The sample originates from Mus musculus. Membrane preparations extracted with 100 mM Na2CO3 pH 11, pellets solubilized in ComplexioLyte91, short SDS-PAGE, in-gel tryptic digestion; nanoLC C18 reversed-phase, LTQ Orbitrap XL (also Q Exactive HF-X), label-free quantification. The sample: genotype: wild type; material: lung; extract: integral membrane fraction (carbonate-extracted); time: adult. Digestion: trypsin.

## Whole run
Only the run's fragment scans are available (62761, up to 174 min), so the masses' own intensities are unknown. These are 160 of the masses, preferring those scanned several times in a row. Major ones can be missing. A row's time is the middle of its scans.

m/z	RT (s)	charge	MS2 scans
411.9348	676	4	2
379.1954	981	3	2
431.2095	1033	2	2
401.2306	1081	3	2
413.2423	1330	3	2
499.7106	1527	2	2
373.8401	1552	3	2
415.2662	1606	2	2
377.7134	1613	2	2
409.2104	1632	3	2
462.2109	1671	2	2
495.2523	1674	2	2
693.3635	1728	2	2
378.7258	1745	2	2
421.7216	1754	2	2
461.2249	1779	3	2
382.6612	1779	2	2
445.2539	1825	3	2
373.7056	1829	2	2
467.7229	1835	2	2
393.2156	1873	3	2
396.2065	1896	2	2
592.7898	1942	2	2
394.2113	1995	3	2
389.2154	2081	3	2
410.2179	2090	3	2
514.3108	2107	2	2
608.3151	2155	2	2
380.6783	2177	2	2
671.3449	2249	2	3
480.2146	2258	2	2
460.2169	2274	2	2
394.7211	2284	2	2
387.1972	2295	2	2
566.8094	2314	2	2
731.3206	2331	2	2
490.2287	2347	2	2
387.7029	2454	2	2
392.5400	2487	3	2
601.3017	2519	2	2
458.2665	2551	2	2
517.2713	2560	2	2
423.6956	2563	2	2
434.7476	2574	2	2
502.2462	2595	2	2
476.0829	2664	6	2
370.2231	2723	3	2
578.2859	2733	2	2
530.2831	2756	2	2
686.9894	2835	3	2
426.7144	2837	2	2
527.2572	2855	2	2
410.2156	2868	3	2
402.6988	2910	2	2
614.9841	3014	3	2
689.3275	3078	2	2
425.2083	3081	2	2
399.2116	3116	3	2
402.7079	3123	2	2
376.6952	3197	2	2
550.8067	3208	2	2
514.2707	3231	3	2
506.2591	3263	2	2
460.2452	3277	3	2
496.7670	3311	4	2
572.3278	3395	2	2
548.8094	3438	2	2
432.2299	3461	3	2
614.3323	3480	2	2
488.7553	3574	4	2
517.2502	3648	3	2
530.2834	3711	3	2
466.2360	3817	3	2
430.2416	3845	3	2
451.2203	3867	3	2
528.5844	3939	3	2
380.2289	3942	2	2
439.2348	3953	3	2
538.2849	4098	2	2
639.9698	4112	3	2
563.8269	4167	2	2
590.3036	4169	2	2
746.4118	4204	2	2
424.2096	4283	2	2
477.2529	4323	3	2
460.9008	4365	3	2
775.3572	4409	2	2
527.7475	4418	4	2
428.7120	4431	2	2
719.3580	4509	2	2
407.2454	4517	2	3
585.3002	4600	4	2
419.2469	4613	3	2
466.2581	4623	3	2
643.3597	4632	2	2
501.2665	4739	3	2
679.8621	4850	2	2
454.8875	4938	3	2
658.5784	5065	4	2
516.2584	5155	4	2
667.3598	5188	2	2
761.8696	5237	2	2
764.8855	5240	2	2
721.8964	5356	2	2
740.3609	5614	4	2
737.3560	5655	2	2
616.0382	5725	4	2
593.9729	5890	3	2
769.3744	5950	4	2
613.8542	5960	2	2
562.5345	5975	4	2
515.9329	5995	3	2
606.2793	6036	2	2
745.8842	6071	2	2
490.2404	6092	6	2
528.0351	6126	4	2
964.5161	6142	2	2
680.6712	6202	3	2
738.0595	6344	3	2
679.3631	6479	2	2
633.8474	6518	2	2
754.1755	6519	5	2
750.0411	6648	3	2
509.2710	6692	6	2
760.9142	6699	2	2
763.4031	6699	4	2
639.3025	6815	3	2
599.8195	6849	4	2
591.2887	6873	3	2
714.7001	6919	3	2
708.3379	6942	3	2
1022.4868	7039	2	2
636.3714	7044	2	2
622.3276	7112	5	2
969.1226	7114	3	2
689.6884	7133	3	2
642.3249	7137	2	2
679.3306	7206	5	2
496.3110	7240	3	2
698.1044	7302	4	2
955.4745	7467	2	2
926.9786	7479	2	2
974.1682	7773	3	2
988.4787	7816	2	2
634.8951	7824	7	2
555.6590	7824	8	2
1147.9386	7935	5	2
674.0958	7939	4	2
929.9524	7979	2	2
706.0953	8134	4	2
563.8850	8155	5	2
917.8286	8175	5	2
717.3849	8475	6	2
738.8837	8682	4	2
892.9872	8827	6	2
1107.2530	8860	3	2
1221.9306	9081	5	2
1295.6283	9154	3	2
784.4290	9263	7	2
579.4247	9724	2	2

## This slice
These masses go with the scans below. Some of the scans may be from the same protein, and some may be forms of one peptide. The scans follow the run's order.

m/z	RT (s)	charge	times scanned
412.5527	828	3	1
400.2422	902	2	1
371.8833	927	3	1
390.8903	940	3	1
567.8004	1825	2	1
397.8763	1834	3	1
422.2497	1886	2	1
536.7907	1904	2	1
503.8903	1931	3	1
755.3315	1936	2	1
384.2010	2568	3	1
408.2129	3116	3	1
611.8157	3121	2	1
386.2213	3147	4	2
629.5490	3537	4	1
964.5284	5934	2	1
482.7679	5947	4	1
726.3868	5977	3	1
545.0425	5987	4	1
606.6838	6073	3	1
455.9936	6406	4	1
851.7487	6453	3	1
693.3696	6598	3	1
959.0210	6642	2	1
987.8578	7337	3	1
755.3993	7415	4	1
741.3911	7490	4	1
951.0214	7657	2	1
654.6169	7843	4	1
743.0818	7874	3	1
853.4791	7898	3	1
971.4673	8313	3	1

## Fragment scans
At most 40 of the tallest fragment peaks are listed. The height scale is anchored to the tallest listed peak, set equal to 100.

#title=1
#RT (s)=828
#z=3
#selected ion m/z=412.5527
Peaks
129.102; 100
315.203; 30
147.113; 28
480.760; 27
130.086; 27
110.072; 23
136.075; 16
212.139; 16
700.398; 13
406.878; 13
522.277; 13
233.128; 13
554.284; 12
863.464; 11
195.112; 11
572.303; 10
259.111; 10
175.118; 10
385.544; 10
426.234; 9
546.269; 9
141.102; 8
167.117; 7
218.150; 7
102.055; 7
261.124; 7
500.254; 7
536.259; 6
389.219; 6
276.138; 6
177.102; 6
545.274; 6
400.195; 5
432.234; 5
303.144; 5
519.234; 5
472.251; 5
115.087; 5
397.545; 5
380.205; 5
Peak identities: 147.113 y1+, 218.150 y2+, 315.203 y3+, 572.303 y5+, 700.398 y6+, 863.464 y7+, 432.234 y7++, 480.760 y8++, 554.284 y9++, 276.138 b2+, 536.259 b4+, 545.274 b9++, 129.102 y1-H2O+, 130.086 y1-NH3+, 426.234 y4-NH3+, 472.251 y8-NH3++, 522.277 y9-CH4SO++, 212.139 b2-CH4SO+, 259.111 b2-NH3+, 519.234 b4-NH3+, 406.878 prec-NH3+++, 233.128 PY-CO internal, 261.124 PY internal, 389.219 PYK internal, 102.055 Imm-E, 136.075 Imm-Y
Candidates, best first:
1) KM[+15.9949]PYKEQPAK (0.99)
Source protein: Integrin alpha-8 (Itga8, A2ARA8)

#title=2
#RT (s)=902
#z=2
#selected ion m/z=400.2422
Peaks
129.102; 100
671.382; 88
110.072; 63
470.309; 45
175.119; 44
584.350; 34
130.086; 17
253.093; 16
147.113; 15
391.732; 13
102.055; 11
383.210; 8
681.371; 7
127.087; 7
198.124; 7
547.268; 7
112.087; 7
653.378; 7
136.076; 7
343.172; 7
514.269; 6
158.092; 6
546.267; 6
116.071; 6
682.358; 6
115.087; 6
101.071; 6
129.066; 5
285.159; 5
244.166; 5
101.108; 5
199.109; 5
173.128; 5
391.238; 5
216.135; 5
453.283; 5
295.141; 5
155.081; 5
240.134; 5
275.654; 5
Peak identities: 175.119 y1+, 470.309 y4+, 584.350 y5+, 671.382 y6+, 216.135 b2+, 158.092 y1-NH3+, 453.283 y4-NH3+, 653.378 y6-H2O+, 198.124 b2-H2O+, 199.109 b2-NH3+, 101.108 a1+, 391.238 prec-H2O++, 391.732 prec-NH3++, 112.087 Imm-R-NH3
Candidates, best first:
1) KSNPVVR (0.99)
Source protein: NADH-cytochrome b5 reductase 3 (Cyb5r3, Q9DCN2)

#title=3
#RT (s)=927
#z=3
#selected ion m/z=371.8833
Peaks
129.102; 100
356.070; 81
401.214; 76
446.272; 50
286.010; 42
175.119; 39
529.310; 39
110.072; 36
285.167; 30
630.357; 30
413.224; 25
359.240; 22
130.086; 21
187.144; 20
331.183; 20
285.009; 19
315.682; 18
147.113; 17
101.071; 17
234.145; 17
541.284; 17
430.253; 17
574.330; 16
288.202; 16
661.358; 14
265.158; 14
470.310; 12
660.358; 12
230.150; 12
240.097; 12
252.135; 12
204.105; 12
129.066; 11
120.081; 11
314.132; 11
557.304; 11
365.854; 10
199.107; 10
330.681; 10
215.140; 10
Peak identities: 175.119 y1+, 470.310 y4+
Candidates, best first:
1) ADKKSNPVVR (0.60)
Source protein: NADH-cytochrome b5 reductase 3 (Cyb5r3, Q9DCN2), if the peptide is right
Probably mixed in: RQQQQSALR/3 at m/z 372.21, with 285.167 b2+, 288.202 y2+, 359.240 y3+, 413.224 b3+, 446.272 y4+, 541.284 b4+, 574.330 y5+

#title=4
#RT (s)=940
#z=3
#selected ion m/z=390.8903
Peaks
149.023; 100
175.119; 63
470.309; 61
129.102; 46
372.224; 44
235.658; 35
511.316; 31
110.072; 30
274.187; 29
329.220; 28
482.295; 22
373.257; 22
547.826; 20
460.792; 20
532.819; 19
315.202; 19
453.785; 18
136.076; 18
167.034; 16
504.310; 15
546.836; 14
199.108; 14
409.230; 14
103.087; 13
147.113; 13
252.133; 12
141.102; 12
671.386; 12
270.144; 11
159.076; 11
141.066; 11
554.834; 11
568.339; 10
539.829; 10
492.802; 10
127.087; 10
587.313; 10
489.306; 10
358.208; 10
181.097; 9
Peak identities: 175.119 y1+, 274.187 y2+, 373.257 y3+, 470.309 y4+, 235.658 y4++, 671.386 y6+, 492.802 y8++, 587.313 b5+, 159.076 a2+
Candidates, best first:
1) ADKK[+57.0215]SNPVVR (0.35)
2) ADK[+57.0215]KSNPVVR (0.35)
Localization is not certain.
Source protein: NADH-cytochrome b5 reductase 3 (Cyb5r3, Q9DCN2), if the peptide is right

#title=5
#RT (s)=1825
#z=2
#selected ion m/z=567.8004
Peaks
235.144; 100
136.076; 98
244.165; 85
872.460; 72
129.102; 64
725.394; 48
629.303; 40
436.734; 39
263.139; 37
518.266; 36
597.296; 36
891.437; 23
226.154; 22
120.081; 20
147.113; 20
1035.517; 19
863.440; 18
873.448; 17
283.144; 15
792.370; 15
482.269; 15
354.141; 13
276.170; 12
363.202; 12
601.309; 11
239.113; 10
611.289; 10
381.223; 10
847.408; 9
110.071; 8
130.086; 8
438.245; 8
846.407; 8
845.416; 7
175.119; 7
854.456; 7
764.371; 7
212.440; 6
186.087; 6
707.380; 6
Peak identities: 147.113 y1+, 244.165 y2+, 381.223 y3+, 482.269 y4+, 597.296 y5+, 725.394 y6+, 363.202 y6++, 872.460 y7+, 436.734 y7++, 1035.517 y8+, 518.266 y8++, 263.139 b2+, 891.437 b7+, 129.102 y1-H2O+, 130.086 y1-NH3+, 226.154 y2-H2O+, 707.380 y6-H2O+, 854.456 y7-H2O+, 235.144 a2+, 863.440 a7+, 239.113 TH internal, 276.170 FK internal, 354.141 DTH internal, 110.071 Imm-H, 120.081 Imm-F, 136.076 Imm-Y
Candidates, best first:
1) VYFKDTHPK (0.99)
Source protein: NADH-cytochrome b5 reductase 3 (Cyb5r3, Q9DCN2)

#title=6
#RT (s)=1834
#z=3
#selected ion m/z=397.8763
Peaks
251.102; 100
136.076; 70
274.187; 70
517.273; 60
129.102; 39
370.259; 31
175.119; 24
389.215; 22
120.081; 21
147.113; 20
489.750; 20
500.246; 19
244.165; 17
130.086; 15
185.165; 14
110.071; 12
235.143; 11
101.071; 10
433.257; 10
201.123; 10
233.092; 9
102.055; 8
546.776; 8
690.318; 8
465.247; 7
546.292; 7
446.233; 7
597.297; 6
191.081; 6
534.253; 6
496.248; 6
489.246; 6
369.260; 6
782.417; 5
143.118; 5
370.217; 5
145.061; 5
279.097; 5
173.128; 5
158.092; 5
Against scan 5, the neutral mass is about 57.02 Da heavier. Shared peaks include that scan's y1+, y2+ and y5+. Shifted by that mass, divided by the ion's charge: that scan's y6+ to 782.417, y7++ to 465.247, y8++ to 546.776.
Peak identities: 147.113 y1+, 244.165 y2+, 597.297 y5+, 782.417 y6+, 465.247 y7++, 546.776 y8++, 129.102 y1-H2O+, 130.086 y1-NH3+, 235.143 a2+, 110.071 Imm-H, 120.081 Imm-F, 136.076 Imm-Y
Candidates, best first:
1) VYFK[+57.0215]DTHPK (0.70)
Source protein: NADH-cytochrome b5 reductase 3 (Cyb5r3, Q9DCN2), if the peptide is right

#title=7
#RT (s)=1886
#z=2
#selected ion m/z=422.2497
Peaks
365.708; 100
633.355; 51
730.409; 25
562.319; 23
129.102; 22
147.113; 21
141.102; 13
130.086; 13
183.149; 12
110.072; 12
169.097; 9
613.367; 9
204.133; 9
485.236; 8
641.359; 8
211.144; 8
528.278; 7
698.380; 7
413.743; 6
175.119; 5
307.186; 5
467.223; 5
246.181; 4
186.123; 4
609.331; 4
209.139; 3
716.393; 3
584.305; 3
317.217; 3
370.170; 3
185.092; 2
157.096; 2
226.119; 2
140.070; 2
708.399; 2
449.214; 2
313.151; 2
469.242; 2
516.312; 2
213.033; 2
Peak identities: 147.113 y1+, 246.181 y2+, 317.217 y3+, 562.319 y6+, 633.355 y7+, 730.409 y8+, 365.708 y8++, 211.144 b2+, 129.102 y1-H2O+, 130.086 y1-NH3+, 183.149 a2+, 141.102 PA-CO internal, 169.097 PA internal, 226.119 PAG internal, 313.151 PAGS internal, 485.236 PAGSTA internal
Candidates, best first:
1) LPAGSTAVK (0.99)
Source protein: Integrin alpha-8 (Itga8, A2ARA8)

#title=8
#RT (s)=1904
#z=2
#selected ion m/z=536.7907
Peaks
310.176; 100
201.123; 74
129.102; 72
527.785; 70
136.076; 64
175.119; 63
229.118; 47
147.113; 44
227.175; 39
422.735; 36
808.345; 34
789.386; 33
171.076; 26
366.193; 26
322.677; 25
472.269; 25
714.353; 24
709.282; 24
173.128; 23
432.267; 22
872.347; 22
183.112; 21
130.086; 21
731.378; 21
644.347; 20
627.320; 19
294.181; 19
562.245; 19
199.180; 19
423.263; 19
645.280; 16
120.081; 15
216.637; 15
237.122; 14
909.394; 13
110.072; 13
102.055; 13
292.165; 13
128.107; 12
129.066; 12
Peak identities: 175.119 y1+, 432.267 y3+, 644.347 y5+, 322.677 y5++, 731.378 y6+, 366.193 y6++, 422.735 y7++, 472.269 y8++, 229.118 b2+, 627.320 y5-NH3+, 714.353 y6-NH3+, 102.055 a1+, 201.123 a2+, 527.785 prec-H2O++
Candidates, best first:
1) EVISPDTRR (0.99)
Source protein: NADH-cytochrome b5 reductase 3 (Cyb5r3, Q9DCN2)

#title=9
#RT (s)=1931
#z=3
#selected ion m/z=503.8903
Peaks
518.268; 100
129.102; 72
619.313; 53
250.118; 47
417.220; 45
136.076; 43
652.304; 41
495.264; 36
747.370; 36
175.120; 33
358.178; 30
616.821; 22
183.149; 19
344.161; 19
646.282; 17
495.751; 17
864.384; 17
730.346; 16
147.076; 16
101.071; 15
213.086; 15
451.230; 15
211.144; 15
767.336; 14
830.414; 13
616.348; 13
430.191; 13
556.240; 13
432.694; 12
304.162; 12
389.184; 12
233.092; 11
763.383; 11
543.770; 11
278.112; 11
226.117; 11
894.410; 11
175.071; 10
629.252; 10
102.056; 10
Peak identities: 175.120 y1+, 304.162 y2+, 451.230 y3+, 226.117 y3++, 652.304 y5+, 767.336 y6+, 864.384 y7+, 432.694 y7++, 175.071 b2+, 646.282 b6+, 629.252 b6-NH3+, 147.076 a2+, 102.056 Imm-E
Candidates, best first:
1) SSNKDNPDSNFER (0.99)
Source protein: Integrin alpha-8 (Itga8, A2ARA8)

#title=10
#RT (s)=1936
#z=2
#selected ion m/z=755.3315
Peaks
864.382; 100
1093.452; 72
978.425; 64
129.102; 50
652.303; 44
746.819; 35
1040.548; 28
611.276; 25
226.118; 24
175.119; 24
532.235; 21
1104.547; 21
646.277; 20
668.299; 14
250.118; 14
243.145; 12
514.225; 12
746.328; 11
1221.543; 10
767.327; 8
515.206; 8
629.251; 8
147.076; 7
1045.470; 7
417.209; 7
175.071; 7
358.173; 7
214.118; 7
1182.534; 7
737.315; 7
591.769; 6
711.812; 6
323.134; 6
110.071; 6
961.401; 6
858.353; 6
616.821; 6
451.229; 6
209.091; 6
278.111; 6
The same neutral mass as scan 9, in a different charge state and at about the same time. Shared peaks include that scan's b2+, b6+, y1+, y3+, y5+, y6+ and y7+.
Peak identities: 175.119 y1+, 451.229 y3+, 652.303 y5+, 767.327 y6+, 864.382 y7+, 978.425 y8+, 1093.452 y9+, 1221.543 y10+, 611.276 y10++, 668.299 y11++, 711.812 y12++, 175.071 b2+, 417.209 b4+, 532.235 b5+, 646.277 b6+, 858.353 b8+, 961.401 y8-NH3+, 514.225 b5-H2O+, 515.206 b5-NH3+, 629.251 b6-NH3+, 147.076 a2+, 746.328 prec-H2O++, 746.819 prec-NH3++, 243.145 NK internal, 358.173 NKD internal
Candidates, best first:
1) SSNKDNPDSNFER (0.99)
Source protein: Integrin alpha-8 (Itga8, A2ARA8)

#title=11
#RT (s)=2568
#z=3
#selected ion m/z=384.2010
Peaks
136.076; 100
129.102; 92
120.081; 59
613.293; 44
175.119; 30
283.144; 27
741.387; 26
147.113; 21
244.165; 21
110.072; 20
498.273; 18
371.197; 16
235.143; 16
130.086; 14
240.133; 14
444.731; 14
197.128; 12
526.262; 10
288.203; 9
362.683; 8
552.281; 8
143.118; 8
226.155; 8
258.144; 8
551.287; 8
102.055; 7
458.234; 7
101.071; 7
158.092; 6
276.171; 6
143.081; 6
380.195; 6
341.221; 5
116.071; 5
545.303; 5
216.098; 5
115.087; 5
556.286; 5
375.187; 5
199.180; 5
Compared with scan 5, this peptide measures about 15.99 Da heavier. The peaks in common include scan 5's y1+ and y2+. Moved by the same mass, divided by the ion's charge: scan 5's y5+ to 613.293, y6+ to 741.387, y6++ to 371.197, y7++ to 444.731, y8++ to 526.262.
Peak identities: 147.113 y1+, 244.165 y2+, 613.293 y5+, 741.387 y6+, 371.197 y6++, 444.731 y7++, 526.262 y8++, 129.102 y1-H2O+, 130.086 y1-NH3+, 226.155 y2-H2O+, 380.195 y3-NH3+, 362.683 y6-NH3++, 235.143 a2+, 276.171 FK internal, 110.072 Imm-H, 120.081 Imm-F, 136.076 Imm-Y
Candidates, best first:
1) VYFKDTH[+15.9949]PK (0.75)
Source protein: NADH-cytochrome b5 reductase 3 (Cyb5r3, Q9DCN2), if the peptide is right

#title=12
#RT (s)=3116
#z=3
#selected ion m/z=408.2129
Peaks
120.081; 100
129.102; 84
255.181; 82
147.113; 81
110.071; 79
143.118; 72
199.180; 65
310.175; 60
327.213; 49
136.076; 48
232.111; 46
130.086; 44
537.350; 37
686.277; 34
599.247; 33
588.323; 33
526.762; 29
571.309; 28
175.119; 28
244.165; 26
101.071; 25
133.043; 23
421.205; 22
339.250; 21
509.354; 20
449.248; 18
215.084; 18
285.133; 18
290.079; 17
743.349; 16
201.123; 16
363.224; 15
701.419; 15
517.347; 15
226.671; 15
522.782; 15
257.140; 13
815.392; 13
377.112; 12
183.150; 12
Peak identities: 147.113 y1+, 310.175 y2+, 599.247 y4+, 686.277 y5+, 526.762 y8++, 327.213 b3+, 537.350 b5+, 129.102 y1-H2O+, 130.086 y1-NH3+, 421.205 y3-H2O+, 143.118 a2+, 509.354 a5+, 377.112 SC[+57.0215]E internal, 133.043 Imm-C(cam), 136.076 Imm-Y
Candidates, best first:
1) GLRPLSC[+57.0215]EYK (0.99)
Source protein: Integrin alpha-8 (Itga8, A2ARA8)

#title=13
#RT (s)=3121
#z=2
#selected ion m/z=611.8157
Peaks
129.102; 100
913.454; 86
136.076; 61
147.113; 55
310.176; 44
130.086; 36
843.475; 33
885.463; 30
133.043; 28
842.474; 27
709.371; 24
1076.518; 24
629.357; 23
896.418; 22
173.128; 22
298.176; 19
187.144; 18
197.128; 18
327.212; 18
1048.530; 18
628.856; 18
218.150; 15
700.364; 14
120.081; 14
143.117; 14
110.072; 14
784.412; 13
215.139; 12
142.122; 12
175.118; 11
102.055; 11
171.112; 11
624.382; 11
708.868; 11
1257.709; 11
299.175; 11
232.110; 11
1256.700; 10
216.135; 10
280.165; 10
The same neutral mass as scan 12, in a different charge state and at about the same time. Recurring here: that scan's b3+, y1+ and y2+.
Peak identities: 147.113 y1+, 310.176 y2+, 896.418 y7+, 171.112 b2+, 327.212 b3+, 624.382 b6+, 784.412 b7+, 913.454 b8+, 1076.518 b9+, 129.102 y1-H2O+, 130.086 y1-NH3+, 143.117 a2+, 885.463 a8+, 280.165 PLS-H2O internal, 298.176 PLS internal, 102.055 Imm-E, 133.043 Imm-C(cam), 136.076 Imm-Y
Candidates, best first:
1) GLRPLSC[+57.0215]EYK (0.99)
Source protein: Integrin alpha-8 (Itga8, A2ARA8)

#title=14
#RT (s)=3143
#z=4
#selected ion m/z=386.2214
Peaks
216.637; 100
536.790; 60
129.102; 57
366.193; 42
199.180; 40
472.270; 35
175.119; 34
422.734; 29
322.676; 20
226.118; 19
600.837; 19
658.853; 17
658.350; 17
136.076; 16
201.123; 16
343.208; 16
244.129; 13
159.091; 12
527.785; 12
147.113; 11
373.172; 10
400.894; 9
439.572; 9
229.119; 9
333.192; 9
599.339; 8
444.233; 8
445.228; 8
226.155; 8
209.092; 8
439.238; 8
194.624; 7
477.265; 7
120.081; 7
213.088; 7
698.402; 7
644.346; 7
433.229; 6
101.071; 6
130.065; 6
Compared with scan 8, the neutral mass is about 469.29 Da heavier. The peaks in common include scan 8's y1+, y5+, y5++, y6++, y7++ and y8++. Moved by the same mass: scan 8's b2+ to 698.402 (b6+ here).
Peak identities: 175.119 y1+, 216.637 y3++, 644.346 y5+, 322.676 y5++, 366.193 y6++, 422.734 y7++, 472.270 y8++, 536.790 y9++, 600.837 y10++, 400.894 y10+++, 658.350 y11++, 439.238 y11+++, 599.339 b5+, 698.402 b6+, 527.785 y9-H2O++, 199.180 a2+, 201.123 IS internal, 213.088 PD internal, 229.119 ID internal, 244.129 DK internal, 373.172 DKE internal, 439.572 y11+++ isotope, 658.853 y11++ isotope
Candidates, best first:
1) LIDKEVISPDTRR (0.99)
Source protein: NADH-cytochrome b5 reductase 3 (Cyb5r3, Q9DCN2)

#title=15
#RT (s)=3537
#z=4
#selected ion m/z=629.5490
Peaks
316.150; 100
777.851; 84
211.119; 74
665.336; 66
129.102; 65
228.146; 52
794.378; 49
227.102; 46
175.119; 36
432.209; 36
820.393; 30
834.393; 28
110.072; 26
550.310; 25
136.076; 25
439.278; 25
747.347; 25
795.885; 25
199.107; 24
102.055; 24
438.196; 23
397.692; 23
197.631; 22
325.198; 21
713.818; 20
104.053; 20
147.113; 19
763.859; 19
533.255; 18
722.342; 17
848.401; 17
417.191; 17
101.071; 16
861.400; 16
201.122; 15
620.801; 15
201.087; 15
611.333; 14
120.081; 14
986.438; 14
Peak identities: 316.150 y3+, 417.191 y4+, 747.347 y7+, 848.401 y8+, 795.885 y14++, 861.400 y15++, 228.146 b2+, 325.198 b3+, 550.310 b5+, 665.336 b6+, 794.378 b7+, 397.692 b7++, 713.818 b12++, 777.851 b13++, 834.393 b14++, 201.087 y2-H2O+, 211.119 b2-NH3+, 199.107 TP internal, 227.102 PE internal, 432.209 TSDK internal, 438.196 PPQD internal, 101.071 Imm-Q, 102.055 Imm-E, 104.053 Imm-M
Candidates, best first:
1) ARPPQDEMTDREQLTSDKTPEA (0.99)
Source protein: Integrin alpha-8 (Itga8, A2ARA8)

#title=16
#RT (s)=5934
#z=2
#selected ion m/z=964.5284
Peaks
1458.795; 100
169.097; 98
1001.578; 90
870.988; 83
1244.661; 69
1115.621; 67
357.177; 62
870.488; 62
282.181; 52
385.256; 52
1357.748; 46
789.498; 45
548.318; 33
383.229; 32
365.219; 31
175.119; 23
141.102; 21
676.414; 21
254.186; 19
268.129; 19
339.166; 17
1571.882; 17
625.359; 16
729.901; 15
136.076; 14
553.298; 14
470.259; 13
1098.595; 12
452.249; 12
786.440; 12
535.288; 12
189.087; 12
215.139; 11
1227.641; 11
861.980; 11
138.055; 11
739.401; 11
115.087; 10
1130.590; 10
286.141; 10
Peak identities: 175.119 y1+, 385.256 y3+, 548.318 y4+, 676.414 y5+, 789.498 y6+, 1001.578 y8+, 1115.621 y9+, 1244.661 y10+, 1357.748 y11+, 1458.795 y12+, 729.901 y12++, 1571.882 y13+, 786.440 y13++, 870.488 y15++, 189.087 b2+, 286.141 b3+, 357.177 b4+, 470.259 b5+, 1098.595 y9-NH3+, 1227.641 y10-NH3+, 861.980 y15-NH3++, 268.129 b3-H2O+, 339.166 b4-H2O+, 452.249 b5-H2O+, 553.298 b6-H2O+, 141.102 PA-CO internal, 169.097 PA internal, 215.139 IT internal, 282.181 PAI internal, 383.229 TPAI internal, 625.359 PAITLE internal, 136.076 Imm-Y, 870.988 y15++ isotope
Candidates, best first:
1) STPAITLENPDIKYPLR (0.99)
Source protein: NADH-cytochrome b5 reductase 3 (Cyb5r3, Q9DCN2)

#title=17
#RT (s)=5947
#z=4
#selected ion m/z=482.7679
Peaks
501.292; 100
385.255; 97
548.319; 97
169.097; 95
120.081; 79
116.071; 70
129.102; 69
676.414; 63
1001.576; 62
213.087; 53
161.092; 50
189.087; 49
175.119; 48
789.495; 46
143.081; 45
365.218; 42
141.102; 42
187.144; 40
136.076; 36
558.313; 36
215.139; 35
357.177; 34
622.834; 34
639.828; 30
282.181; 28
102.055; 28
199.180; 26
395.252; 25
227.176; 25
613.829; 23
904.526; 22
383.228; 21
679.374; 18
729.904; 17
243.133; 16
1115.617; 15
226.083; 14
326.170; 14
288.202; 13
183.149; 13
The same neutral mass as scan 16, in a different charge state and at about the same time. Recurring here: scan 16's y1+, y3+, y4+, y5+, y6+, y8+, y9+ and y12++.
Peak identities: 175.119 y1+, 288.202 y2+, 385.255 y3+, 548.319 y4+, 676.414 y5+, 789.495 y6+, 395.252 y6++, 904.526 y7+, 1001.576 y8+, 501.292 y8++, 1115.617 y9+, 558.313 y9++, 622.834 y10++, 679.374 y11++, 729.904 y12++, 189.087 b2+, 357.177 b4+, 613.829 y10-H2O++, 161.092 a2+, 141.102 PA-CO internal, 169.097 PA internal, 187.144 IT-CO internal, 213.087 PD internal, 215.139 IT internal, 243.133 LE internal, 282.181 PAI internal, 326.170 PDI internal, 383.228 TPAI internal, 102.055 Imm-E, 136.076 Imm-Y
Candidates, best first:
1) STPAITLENPDIKYPLR (0.99)
Source protein: NADH-cytochrome b5 reductase 3 (Cyb5r3, Q9DCN2)

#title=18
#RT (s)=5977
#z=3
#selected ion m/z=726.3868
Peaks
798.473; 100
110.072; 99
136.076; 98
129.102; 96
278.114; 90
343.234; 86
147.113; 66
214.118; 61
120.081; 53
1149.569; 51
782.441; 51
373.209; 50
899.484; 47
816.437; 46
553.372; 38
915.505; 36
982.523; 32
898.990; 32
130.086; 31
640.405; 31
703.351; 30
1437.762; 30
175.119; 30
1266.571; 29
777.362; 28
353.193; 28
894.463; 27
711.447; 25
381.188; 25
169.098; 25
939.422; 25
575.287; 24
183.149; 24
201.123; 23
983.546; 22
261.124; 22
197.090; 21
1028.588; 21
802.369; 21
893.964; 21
Peak identities: 147.113 y1+, 373.209 y3+, 802.369 y6+, 939.422 y7+, 1149.569 y9+, 898.990 y15++, 381.188 b4+, 575.287 b6+, 703.351 b7+, 816.437 b8+, 915.505 b9+, 1028.588 b10+, 130.086 y1-NH3+, 893.964 b16-H2O++, 894.463 b16-NH3++, 129.102 a2+, 353.193 a4+, 777.362 PIHNWE internal, 110.072 Imm-H, 899.484 y15++ isotope
Candidates, best first:
1) GVSHPPQIVLPIHNWEPEK (0.99)
Source protein: Integrin alpha-8 (Itga8, A2ARA8)

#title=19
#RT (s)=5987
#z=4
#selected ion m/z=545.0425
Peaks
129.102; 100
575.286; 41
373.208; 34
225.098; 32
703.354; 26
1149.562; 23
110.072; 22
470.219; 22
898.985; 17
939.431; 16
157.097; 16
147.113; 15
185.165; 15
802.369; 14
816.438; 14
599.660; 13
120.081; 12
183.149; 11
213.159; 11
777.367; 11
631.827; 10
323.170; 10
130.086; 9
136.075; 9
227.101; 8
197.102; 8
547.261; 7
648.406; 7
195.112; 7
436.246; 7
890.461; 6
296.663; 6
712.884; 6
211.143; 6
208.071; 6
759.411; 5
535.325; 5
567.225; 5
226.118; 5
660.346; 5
Same neutral mass as scan 18, in a different charge state and at about the same time. Shared peaks include scan 18's b7+, b8+, y1+, y3+, y6+, y7+, y9+ and y15++.
Peak identities: 147.113 y1+, 373.208 y3+, 802.369 y6+, 939.431 y7+, 470.219 y7++, 1149.562 y9+, 631.827 y10++, 898.985 y15++, 599.660 y15+++, 157.097 b2+, 575.286 b6+, 703.354 b7+, 816.438 b8+, 130.086 y1-NH3+, 226.118 b3-H2O+, 129.102 a2+, 183.149 LP-CO internal, 185.165 IV-CO internal, 195.112 PP internal, 197.102 SH-CO internal, 211.143 LP internal, 213.159 IV internal, 225.098 SH internal, 227.101 EP internal, 323.170 PPQ internal, 535.325 PPQIV internal, 648.406 PPQIVL internal, 777.367 PIHNWE internal, 110.072 Imm-H
Candidates, best first:
1) GVSHPPQIVLPIHNWEPEK (0.99)
Source protein: Integrin alpha-8 (Itga8, A2ARA8)

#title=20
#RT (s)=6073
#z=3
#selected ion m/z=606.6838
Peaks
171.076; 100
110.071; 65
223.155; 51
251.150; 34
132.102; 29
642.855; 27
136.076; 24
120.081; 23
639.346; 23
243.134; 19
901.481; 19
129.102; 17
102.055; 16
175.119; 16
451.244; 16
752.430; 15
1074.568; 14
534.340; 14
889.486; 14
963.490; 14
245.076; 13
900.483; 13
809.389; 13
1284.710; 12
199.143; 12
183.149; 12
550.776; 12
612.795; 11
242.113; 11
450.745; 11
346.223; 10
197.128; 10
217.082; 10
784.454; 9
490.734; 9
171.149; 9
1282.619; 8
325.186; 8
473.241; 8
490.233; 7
Peak identities: 175.119 y1+, 639.346 y5+, 752.430 y6+, 889.486 y7+, 1074.568 y9+, 1284.710 y11+, 642.855 y11++, 784.454 y14++, 251.150 b2+, 534.340 b5+, 346.223 b3-H2O+, 223.155 a2+, 110.071 Imm-H, 136.076 Imm-Y
Candidates, best first:
1) HILGLPIGQHIYLSTR (0.90)
Source protein: NADH-cytochrome b5 reductase 3 (Cyb5r3, Q9DCN2)

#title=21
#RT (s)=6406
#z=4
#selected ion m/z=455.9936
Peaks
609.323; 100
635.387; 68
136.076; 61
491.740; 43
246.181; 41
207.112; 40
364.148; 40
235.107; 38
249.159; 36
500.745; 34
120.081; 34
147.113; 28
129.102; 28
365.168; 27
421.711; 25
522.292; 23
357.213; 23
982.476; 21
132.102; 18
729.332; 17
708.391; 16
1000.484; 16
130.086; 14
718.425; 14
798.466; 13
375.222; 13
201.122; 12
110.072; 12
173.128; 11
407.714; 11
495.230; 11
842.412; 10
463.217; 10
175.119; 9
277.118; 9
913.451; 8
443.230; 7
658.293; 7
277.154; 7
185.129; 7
Peak identities: 147.113 y1+, 246.181 y2+, 375.222 y3+, 522.292 y4+, 609.323 y5+, 708.391 y6+, 495.230 b4+, 658.293 b5+, 729.332 b6+, 365.168 b6++, 842.412 b7+, 421.711 b7++, 913.451 b8+, 1000.484 b9+, 500.745 b9++, 129.102 y1-H2O+, 130.086 y1-NH3+, 357.213 y3-H2O+, 982.476 b9-H2O+, 491.740 b9-H2O++, 173.128 SL-CO internal, 185.129 AL internal, 201.122 SL internal, 207.112 YA-CO internal, 235.107 YA internal, 277.118 FE internal, 364.148 SFE internal, 463.217 VSFE internal, 110.072 Imm-H, 120.081 Imm-F, 136.076 Imm-Y
Candidates, best first:
1) KNDHYALASLVSFEVK (0.99)
Source protein: Integrin alpha-8 (Itga8, A2ARA8)

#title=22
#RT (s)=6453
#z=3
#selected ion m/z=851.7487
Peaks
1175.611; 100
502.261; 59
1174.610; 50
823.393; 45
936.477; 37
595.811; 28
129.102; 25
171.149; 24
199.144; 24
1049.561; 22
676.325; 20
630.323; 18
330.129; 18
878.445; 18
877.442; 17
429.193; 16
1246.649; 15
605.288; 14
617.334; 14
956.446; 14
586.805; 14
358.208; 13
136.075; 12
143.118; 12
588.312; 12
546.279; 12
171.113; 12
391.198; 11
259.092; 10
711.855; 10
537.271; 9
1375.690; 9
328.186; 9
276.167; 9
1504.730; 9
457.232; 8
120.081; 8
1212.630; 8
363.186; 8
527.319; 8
Peak identities: 363.186 y3+, 605.288 y5+, 676.325 y6+, 823.393 y7+, 936.477 y8+, 1049.561 y9+, 1212.630 y10+, 171.113 b2+, 527.319 b5+, 546.279 b10++, 595.811 b11++, 129.102 y1-H2O+, 537.271 b10-H2O++, 586.805 b11-H2O++, 143.118 a2+, 120.081 Imm-F, 136.075 Imm-Y
Candidates, best first:
1) AVLKDPNDHTVC[+47.9847]YLLFANQSEK (0.90)
Source protein: NADH-cytochrome b5 reductase 3 (Cyb5r3, Q9DCN2)

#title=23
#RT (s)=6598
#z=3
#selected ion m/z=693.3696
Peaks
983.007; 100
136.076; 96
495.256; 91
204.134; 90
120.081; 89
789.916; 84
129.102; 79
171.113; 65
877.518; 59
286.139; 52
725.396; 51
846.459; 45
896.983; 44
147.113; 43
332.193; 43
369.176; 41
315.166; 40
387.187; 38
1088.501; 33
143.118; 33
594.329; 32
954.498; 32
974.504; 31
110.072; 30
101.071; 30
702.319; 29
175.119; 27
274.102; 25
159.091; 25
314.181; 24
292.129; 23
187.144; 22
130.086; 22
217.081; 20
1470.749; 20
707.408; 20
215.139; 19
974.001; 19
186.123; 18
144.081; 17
Peak identities: 147.113 y1+, 204.134 y2+, 332.193 y3+, 495.256 y4+, 594.329 y5+, 707.408 y6+, 877.518 y8+, 725.396 y13++, 789.916 y14++, 846.459 y15++, 896.983 y16++, 954.498 y17++, 983.007 y18++, 171.113 b2+, 286.139 b3+, 387.187 b4+, 129.102 y1-H2O+, 130.086 y1-NH3+, 186.123 y2-H2O+, 314.181 y3-H2O+, 315.166 y3-NH3+, 974.001 y18-H2O++, 369.176 b4-H2O+, 143.118 a2+, 187.144 TI-CO internal, 215.139 TI internal, 217.081 DT internal, 274.102 GDT internal, 292.129 YQ internal, 101.071 Imm-Q, 120.081 Imm-F, 136.076 Imm-Y, 974.504 y18-H2O++ isotope
Candidates, best first:
1) IGDTIEFRGPN[+0.9840]GLLVYQGK (0.95)
Source protein: NADH-cytochrome b5 reductase 3 (Cyb5r3, Q9DCN2)

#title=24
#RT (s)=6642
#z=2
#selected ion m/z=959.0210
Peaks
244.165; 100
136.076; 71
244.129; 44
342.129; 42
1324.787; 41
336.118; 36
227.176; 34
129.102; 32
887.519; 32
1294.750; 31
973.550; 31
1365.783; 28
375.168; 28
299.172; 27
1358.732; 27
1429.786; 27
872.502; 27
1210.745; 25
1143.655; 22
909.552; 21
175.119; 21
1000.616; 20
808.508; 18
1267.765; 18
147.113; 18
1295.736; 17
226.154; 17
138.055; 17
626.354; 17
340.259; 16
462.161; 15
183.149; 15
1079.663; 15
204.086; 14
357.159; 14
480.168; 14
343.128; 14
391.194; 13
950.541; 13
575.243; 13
Peak identities: 147.113 y1+, 244.165 y2+, 887.519 y8+, 1000.616 y9+, 1210.745 y11+, 1267.765 y12+, 1324.787 y13+, 480.168 b5+, 129.102 y1-H2O+, 226.154 y2-H2O+, 462.161 b5-H2O+, 575.243 b6-H2O+, 336.118 YGD internal, 136.076 Imm-Y
Candidates, best first:
1) GSYGDLGGPIITTQVTIPK (0.85)

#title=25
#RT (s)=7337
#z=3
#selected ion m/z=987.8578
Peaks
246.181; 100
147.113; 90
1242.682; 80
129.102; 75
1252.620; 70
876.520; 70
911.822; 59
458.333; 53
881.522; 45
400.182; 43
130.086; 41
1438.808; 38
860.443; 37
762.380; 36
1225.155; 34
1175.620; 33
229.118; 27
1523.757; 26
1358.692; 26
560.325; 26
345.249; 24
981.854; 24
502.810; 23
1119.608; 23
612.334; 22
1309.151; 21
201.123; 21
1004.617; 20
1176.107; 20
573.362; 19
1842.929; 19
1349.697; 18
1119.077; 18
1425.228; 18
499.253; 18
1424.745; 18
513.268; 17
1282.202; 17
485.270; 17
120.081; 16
Peak identities: 147.113 y1+, 246.181 y2+, 345.249 y3+, 458.333 y4+, 573.362 y5+, 876.520 y8+, 1004.617 y9+, 502.810 y9++, 560.325 y10++, 1349.697 y12+, 1523.757 y14+, 762.380 y14++, 860.443 y16++, 1119.077 y20++, 1175.620 y21++, 1225.155 y22++, 911.822 y25+++, 1424.745 y26++, 229.118 b2+, 400.182 b4+, 513.268 b5+, 612.334 b6+, 881.522 b8+, 1242.682 b11+, 1438.808 b13+, 1842.929 b17+, 1252.620 b23++, 1309.151 b24++, 1358.692 b25++, 129.102 y1-H2O+, 130.086 y1-NH3+, 201.123 a2+, 485.270 a5+, 981.854 prec-H2O+++, 120.081 Imm-F
Candidates, best first:
1) IDGNLVIRPYTPVSSDDDKGFVDLVVK (0.99)
Source protein: NADH-cytochrome b5 reductase 3 (Cyb5r3, Q9DCN2)

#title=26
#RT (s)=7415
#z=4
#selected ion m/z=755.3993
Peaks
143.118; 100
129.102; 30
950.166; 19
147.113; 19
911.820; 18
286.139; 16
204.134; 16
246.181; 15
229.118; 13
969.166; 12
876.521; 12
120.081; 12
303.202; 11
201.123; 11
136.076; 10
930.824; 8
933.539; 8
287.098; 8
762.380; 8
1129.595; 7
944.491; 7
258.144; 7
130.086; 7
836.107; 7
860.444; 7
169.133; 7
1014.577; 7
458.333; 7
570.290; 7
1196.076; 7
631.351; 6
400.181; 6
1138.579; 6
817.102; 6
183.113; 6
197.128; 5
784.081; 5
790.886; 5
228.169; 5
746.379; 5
Peak identities: no ion series assigned
Candidates, best first: unassigned

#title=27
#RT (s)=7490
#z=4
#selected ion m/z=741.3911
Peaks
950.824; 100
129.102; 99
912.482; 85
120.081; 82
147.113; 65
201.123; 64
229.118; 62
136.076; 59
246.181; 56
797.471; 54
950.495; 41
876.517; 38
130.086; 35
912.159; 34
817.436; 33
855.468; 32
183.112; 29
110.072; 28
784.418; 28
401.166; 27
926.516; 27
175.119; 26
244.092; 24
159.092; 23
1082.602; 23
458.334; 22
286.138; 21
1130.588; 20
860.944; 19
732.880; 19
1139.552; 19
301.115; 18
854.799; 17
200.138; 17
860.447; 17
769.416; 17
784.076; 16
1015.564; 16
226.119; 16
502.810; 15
Against scan 25, the neutral mass is about 0.98 Da heavier. The peaks in common include scan 25's b2+, y1+, y2+, y4+, y8+, y9++ and y16++. Shifted by that mass: scan 25's b4+ to 401.166.
Peak identities: 147.113 y1+, 246.181 y2+, 458.334 y4+, 876.517 y8+, 502.810 y9++, 860.447 y16++, 784.076 y21+++, 854.799 y23+++, 950.495 y26+++, 229.118 b2+, 286.138 b3+, 401.166 b4+, 129.102 y1-H2O+, 130.086 y1-NH3+, 201.123 a2+, 120.081 Imm-F, 136.076 Imm-Y, 860.944 y16++ isotope, 950.824 y26+++ isotope
Candidates, best first:
1) IDGN[+0.9840]LVIRPYTPVSSDDDKGFVDLVVK (0.90)
Source protein: NADH-cytochrome b5 reductase 3 (Cyb5r3, Q9DCN2)

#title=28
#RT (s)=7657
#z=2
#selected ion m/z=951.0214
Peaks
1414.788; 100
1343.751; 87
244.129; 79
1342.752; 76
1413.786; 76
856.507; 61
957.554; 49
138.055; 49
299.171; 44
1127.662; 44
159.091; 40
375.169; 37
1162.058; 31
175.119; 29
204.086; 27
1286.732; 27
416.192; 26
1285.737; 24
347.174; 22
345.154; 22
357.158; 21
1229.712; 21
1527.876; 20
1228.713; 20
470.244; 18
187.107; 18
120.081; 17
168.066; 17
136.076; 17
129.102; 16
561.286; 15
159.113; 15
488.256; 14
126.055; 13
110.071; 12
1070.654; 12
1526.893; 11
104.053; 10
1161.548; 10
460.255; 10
Peak identities: 175.119 y1+, 856.507 y7+, 957.554 y8+, 1070.654 y9+, 1127.662 y10+, 1228.713 y11+, 1285.737 y12+, 1342.752 y13+, 1413.786 y14+, 1526.893 y15+, 187.107 b2+, 244.129 b3+, 375.169 b4+, 488.256 b5+, 357.158 b4-H2O+, 470.244 b5-H2O+, 159.113 a2+, 347.174 a4+, 299.171 IAGG internal, 104.053 Imm-M, 1229.712 y11+ isotope, 1286.732 y12+ isotope, 1343.751 y13+ isotope, 1414.788 y14+ isotope
Candidates, best first:
1) SVGMIAGGTGITPMLQVIR (0.99)
Source protein: NADH-cytochrome b5 reductase 3 (Cyb5r3, Q9DCN2)

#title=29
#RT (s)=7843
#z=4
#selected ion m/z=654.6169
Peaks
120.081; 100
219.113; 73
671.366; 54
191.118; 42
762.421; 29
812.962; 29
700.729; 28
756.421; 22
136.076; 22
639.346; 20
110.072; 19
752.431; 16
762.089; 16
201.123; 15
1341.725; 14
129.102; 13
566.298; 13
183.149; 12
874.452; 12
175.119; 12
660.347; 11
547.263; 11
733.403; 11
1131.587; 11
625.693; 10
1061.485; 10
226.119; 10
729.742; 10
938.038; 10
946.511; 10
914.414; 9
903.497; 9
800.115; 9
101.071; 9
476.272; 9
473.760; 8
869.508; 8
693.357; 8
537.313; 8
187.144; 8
Relative to scan 20, this peptide measures about 797.41 Da heavier. Shared peaks include that scan's y1+, y5+ and y6+.
Peak identities: 175.119 y1+, 639.346 y5+, 752.431 y6+, 946.511 y7+, 473.760 y7++, 1131.587 y9+, 566.298 y9++, 1341.725 y11+, 671.366 y11++, 756.421 y13++, 812.962 y14++, 869.508 y15++, 938.038 y16++, 625.693 y16+++, 700.729 y18+++, 729.742 y19+++, 762.089 y20+++, 219.113 b2+, 191.118 a2+, 201.123 LS internal, 226.119 PQ internal, 547.263 PSPQH internal, 660.347 PSPQHI internal, 101.071 Imm-Q, 110.072 Imm-H, 120.081 Imm-F, 136.076 Imm-Y, 762.421 y20+++ isotope
Candidates, best first:
1) FALPSPQHILGLPIGQH[+57.0215]IYLSTR (0.90)
Source protein: NADH-cytochrome b5 reductase 3 (Cyb5r3, Q9DCN2)

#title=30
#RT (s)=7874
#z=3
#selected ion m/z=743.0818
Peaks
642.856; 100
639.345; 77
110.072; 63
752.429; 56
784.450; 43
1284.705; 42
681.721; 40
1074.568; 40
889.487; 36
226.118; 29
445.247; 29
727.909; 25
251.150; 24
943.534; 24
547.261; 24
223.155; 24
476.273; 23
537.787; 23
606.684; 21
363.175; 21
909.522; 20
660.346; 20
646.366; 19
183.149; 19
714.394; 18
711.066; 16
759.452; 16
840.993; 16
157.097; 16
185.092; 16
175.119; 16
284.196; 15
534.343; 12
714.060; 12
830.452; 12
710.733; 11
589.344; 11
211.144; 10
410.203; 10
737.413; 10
Compared with scan 29, this peptide measures about 388.21 Da lighter. Recurring here: scan 29's y1+, y5+ and y6+.
Peak identities: 175.119 y1+, 639.345 y5+, 752.429 y6+, 889.487 y7+, 445.247 y7++, 1074.568 y9+, 537.787 y9++, 1284.705 y11+, 642.856 y11++, 727.909 y13++, 784.450 y14++, 840.993 y15++, 909.522 y16++, 681.721 y18+++, 710.733 y19+++, 185.092 b2+, 410.203 b4+, 547.261 b5+, 660.346 b6+, 830.452 b8+, 943.534 b9+, 157.097 a2+, 737.413 prec-NH3+++, 183.149 LP-CO internal, 211.144 LP internal, 223.155 HI-CO internal, 226.118 PQ internal, 251.150 HI internal, 284.196 ILG internal, 363.175 PQH internal, 589.344 PQHIL internal, 646.366 PQHILG internal, 110.072 Imm-H, 711.066 y19+++ isotope
Candidates, best first:
1) PSPQHILGLPIGQHIYLSTR (0.99)
Source protein: NADH-cytochrome b5 reductase 3 (Cyb5r3, Q9DCN2)

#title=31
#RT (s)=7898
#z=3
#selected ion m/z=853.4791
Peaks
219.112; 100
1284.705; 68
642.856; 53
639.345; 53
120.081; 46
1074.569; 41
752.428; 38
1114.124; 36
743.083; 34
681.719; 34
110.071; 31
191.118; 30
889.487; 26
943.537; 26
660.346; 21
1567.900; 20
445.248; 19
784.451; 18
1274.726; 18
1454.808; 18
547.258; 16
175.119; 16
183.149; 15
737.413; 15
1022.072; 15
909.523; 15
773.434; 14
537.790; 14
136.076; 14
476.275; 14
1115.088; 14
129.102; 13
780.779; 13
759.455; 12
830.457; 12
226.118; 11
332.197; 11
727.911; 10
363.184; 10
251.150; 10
Against scan 29, the neutral mass is about 57.02 Da lighter. Shared peaks include scan 29's b2+, y1+, y5+ and y6+. Shifted by that mass, divided by the ion's charge: that scan's y7+ to 889.487, y7++ to 445.248, y9+ to 1074.569, y9++ to 537.790, y11+ to 1284.705.
Peak identities: 175.119 y1+, 639.345 y5+, 752.428 y6+, 889.487 y7+, 445.248 y7++, 1074.569 y9+, 537.790 y9++, 1284.705 y11+, 642.856 y11++, 1454.808 y13+, 727.911 y13++, 1567.900 y14+, 784.451 y14++, 909.523 y16++, 1022.072 y18++, 1114.124 y20++, 743.083 y20+++, 780.779 y21+++, 219.112 b2+, 332.197 b3+, 1274.726 b12+, 191.118 a2+, 226.118 PQ internal, 251.150 HI internal, 660.346 PSPQHI internal, 110.071 Imm-H, 120.081 Imm-F, 136.076 Imm-Y
Candidates, best first:
1) FALPSPQHILGLPIGQHIYLSTR (0.99)
Source protein: NADH-cytochrome b5 reductase 3 (Cyb5r3, Q9DCN2)

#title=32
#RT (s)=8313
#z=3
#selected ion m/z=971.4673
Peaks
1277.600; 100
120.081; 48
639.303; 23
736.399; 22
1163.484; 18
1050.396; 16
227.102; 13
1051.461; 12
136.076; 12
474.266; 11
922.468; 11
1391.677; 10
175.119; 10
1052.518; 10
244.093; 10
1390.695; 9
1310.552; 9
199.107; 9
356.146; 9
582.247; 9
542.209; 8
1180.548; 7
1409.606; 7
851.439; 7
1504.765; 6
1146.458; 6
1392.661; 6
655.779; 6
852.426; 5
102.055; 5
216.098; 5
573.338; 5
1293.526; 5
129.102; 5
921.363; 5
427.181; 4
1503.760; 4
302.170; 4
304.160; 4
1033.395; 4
Peak identities: 175.119 y1+, 304.160 y2+, 474.266 y4+, 573.338 y5+, 736.399 y6+, 851.439 y7+, 922.468 y8+, 1180.548 y10+, 1277.600 y11+, 639.303 y11++, 1390.695 y12+, 1503.760 y13+, 244.093 b2+, 921.363 b9+, 1050.396 b10+, 1163.484 b11+, 1310.552 b12+, 1409.606 b13+, 1146.458 b11-NH3+, 1293.526 b12-NH3+, 216.098 a2+, 199.107 PE-CO internal, 227.102 PE internal, 356.146 PEE internal, 427.181 PEEA internal, 542.209 PEEAD internal, 102.055 Imm-E, 120.081 Imm-F, 136.076 Imm-Y, 1504.765 y13+ isotope
Candidates, best first:
1) NEGEGAYEAELFVIIPEEADYVGIER (0.99)
Source protein: Integrin alpha-8 (Itga8, A2ARA8)

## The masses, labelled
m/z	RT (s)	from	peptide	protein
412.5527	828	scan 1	KM[+15.9949]PYKEQPAK	Itga8
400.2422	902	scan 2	KSNPVVR	Cyb5r3
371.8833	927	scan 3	ADKKSNPVVR (uncertain)	Cyb5r3, if the peptide is right
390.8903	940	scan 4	ADKK[+57.0215]SNPVVR (only a guess)	Cyb5r3, if the peptide is right
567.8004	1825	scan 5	VYFKDTHPK	Cyb5r3
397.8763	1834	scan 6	VYFK[+57.0215]DTHPK (uncertain)	Cyb5r3, if the peptide is right
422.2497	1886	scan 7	LPAGSTAVK	Itga8
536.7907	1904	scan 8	EVISPDTRR	Cyb5r3
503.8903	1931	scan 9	SSNKDNPDSNFER	Itga8
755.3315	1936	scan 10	SSNKDNPDSNFER	Itga8
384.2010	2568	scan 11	VYFKDTH[+15.9949]PK (uncertain)	Cyb5r3, if the peptide is right
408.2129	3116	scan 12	GLRPLSC[+57.0215]EYK	Itga8
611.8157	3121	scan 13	GLRPLSC[+57.0215]EYK	Itga8
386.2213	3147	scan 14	LIDKEVISPDTRR	Cyb5r3
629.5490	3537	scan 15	ARPPQDEMTDREQLTSDKTPEA	Itga8
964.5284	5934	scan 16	STPAITLENPDIKYPLR	Cyb5r3
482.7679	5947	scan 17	STPAITLENPDIKYPLR	Cyb5r3
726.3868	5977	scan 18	GVSHPPQIVLPIHNWEPEK	Itga8
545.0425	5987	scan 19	GVSHPPQIVLPIHNWEPEK	Itga8
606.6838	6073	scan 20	HILGLPIGQHIYLSTR	Cyb5r3
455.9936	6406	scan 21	KNDHYALASLVSFEVK	Itga8
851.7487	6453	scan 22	AVLKDPNDHTVC[+47.9847]YLLFANQSEK	Cyb5r3
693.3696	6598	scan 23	IGDTIEFRGPN[+0.9840]GLLVYQGK	Cyb5r3
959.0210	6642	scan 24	GSYGDLGGPIITTQVTIPK	-
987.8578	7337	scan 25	IDGNLVIRPYTPVSSDDDKGFVDLVVK	Cyb5r3
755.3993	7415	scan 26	unknown	-
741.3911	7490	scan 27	IDGN[+0.9840]LVIRPYTPVSSDDDKGFVDLVVK	Cyb5r3
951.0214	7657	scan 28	SVGMIAGGTGITPMLQVIR	Cyb5r3
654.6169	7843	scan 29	FALPSPQHILGLPIGQH[+57.0215]IYLSTR	Cyb5r3
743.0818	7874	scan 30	PSPQHILGLPIGQHIYLSTR	Cyb5r3
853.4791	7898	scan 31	FALPSPQHILGLPIGQHIYLSTR	Cyb5r3
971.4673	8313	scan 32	NEGEGAYEAELFVIIPEEADYVGIER	Itga8

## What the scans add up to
- Scans 1, 7, 9, 10, 12, 13, 15, 18, 19, 21 and 32: 8 peptides of Integrin alpha-8 (Itga8, A2ARA8). These scans cover residues 677-702, 706-715, 763-775, 790-808, 961-995 and 1041-1062 of its 1062 residues.
- Scans 2, 5, 8, 14, 16, 17, 20, 22, 23, 25, 27, 28, 29, 30 and 31: 12 peptides of NADH-cytochrome b5 reductase 3 (Cyb5r3, Q9DCN2). These scans cover residues 30-59, 62-120, 136-154, 164-170 and 174-214 of its 301 residues. Scans 3, 4, 6 and 11 may belong here too.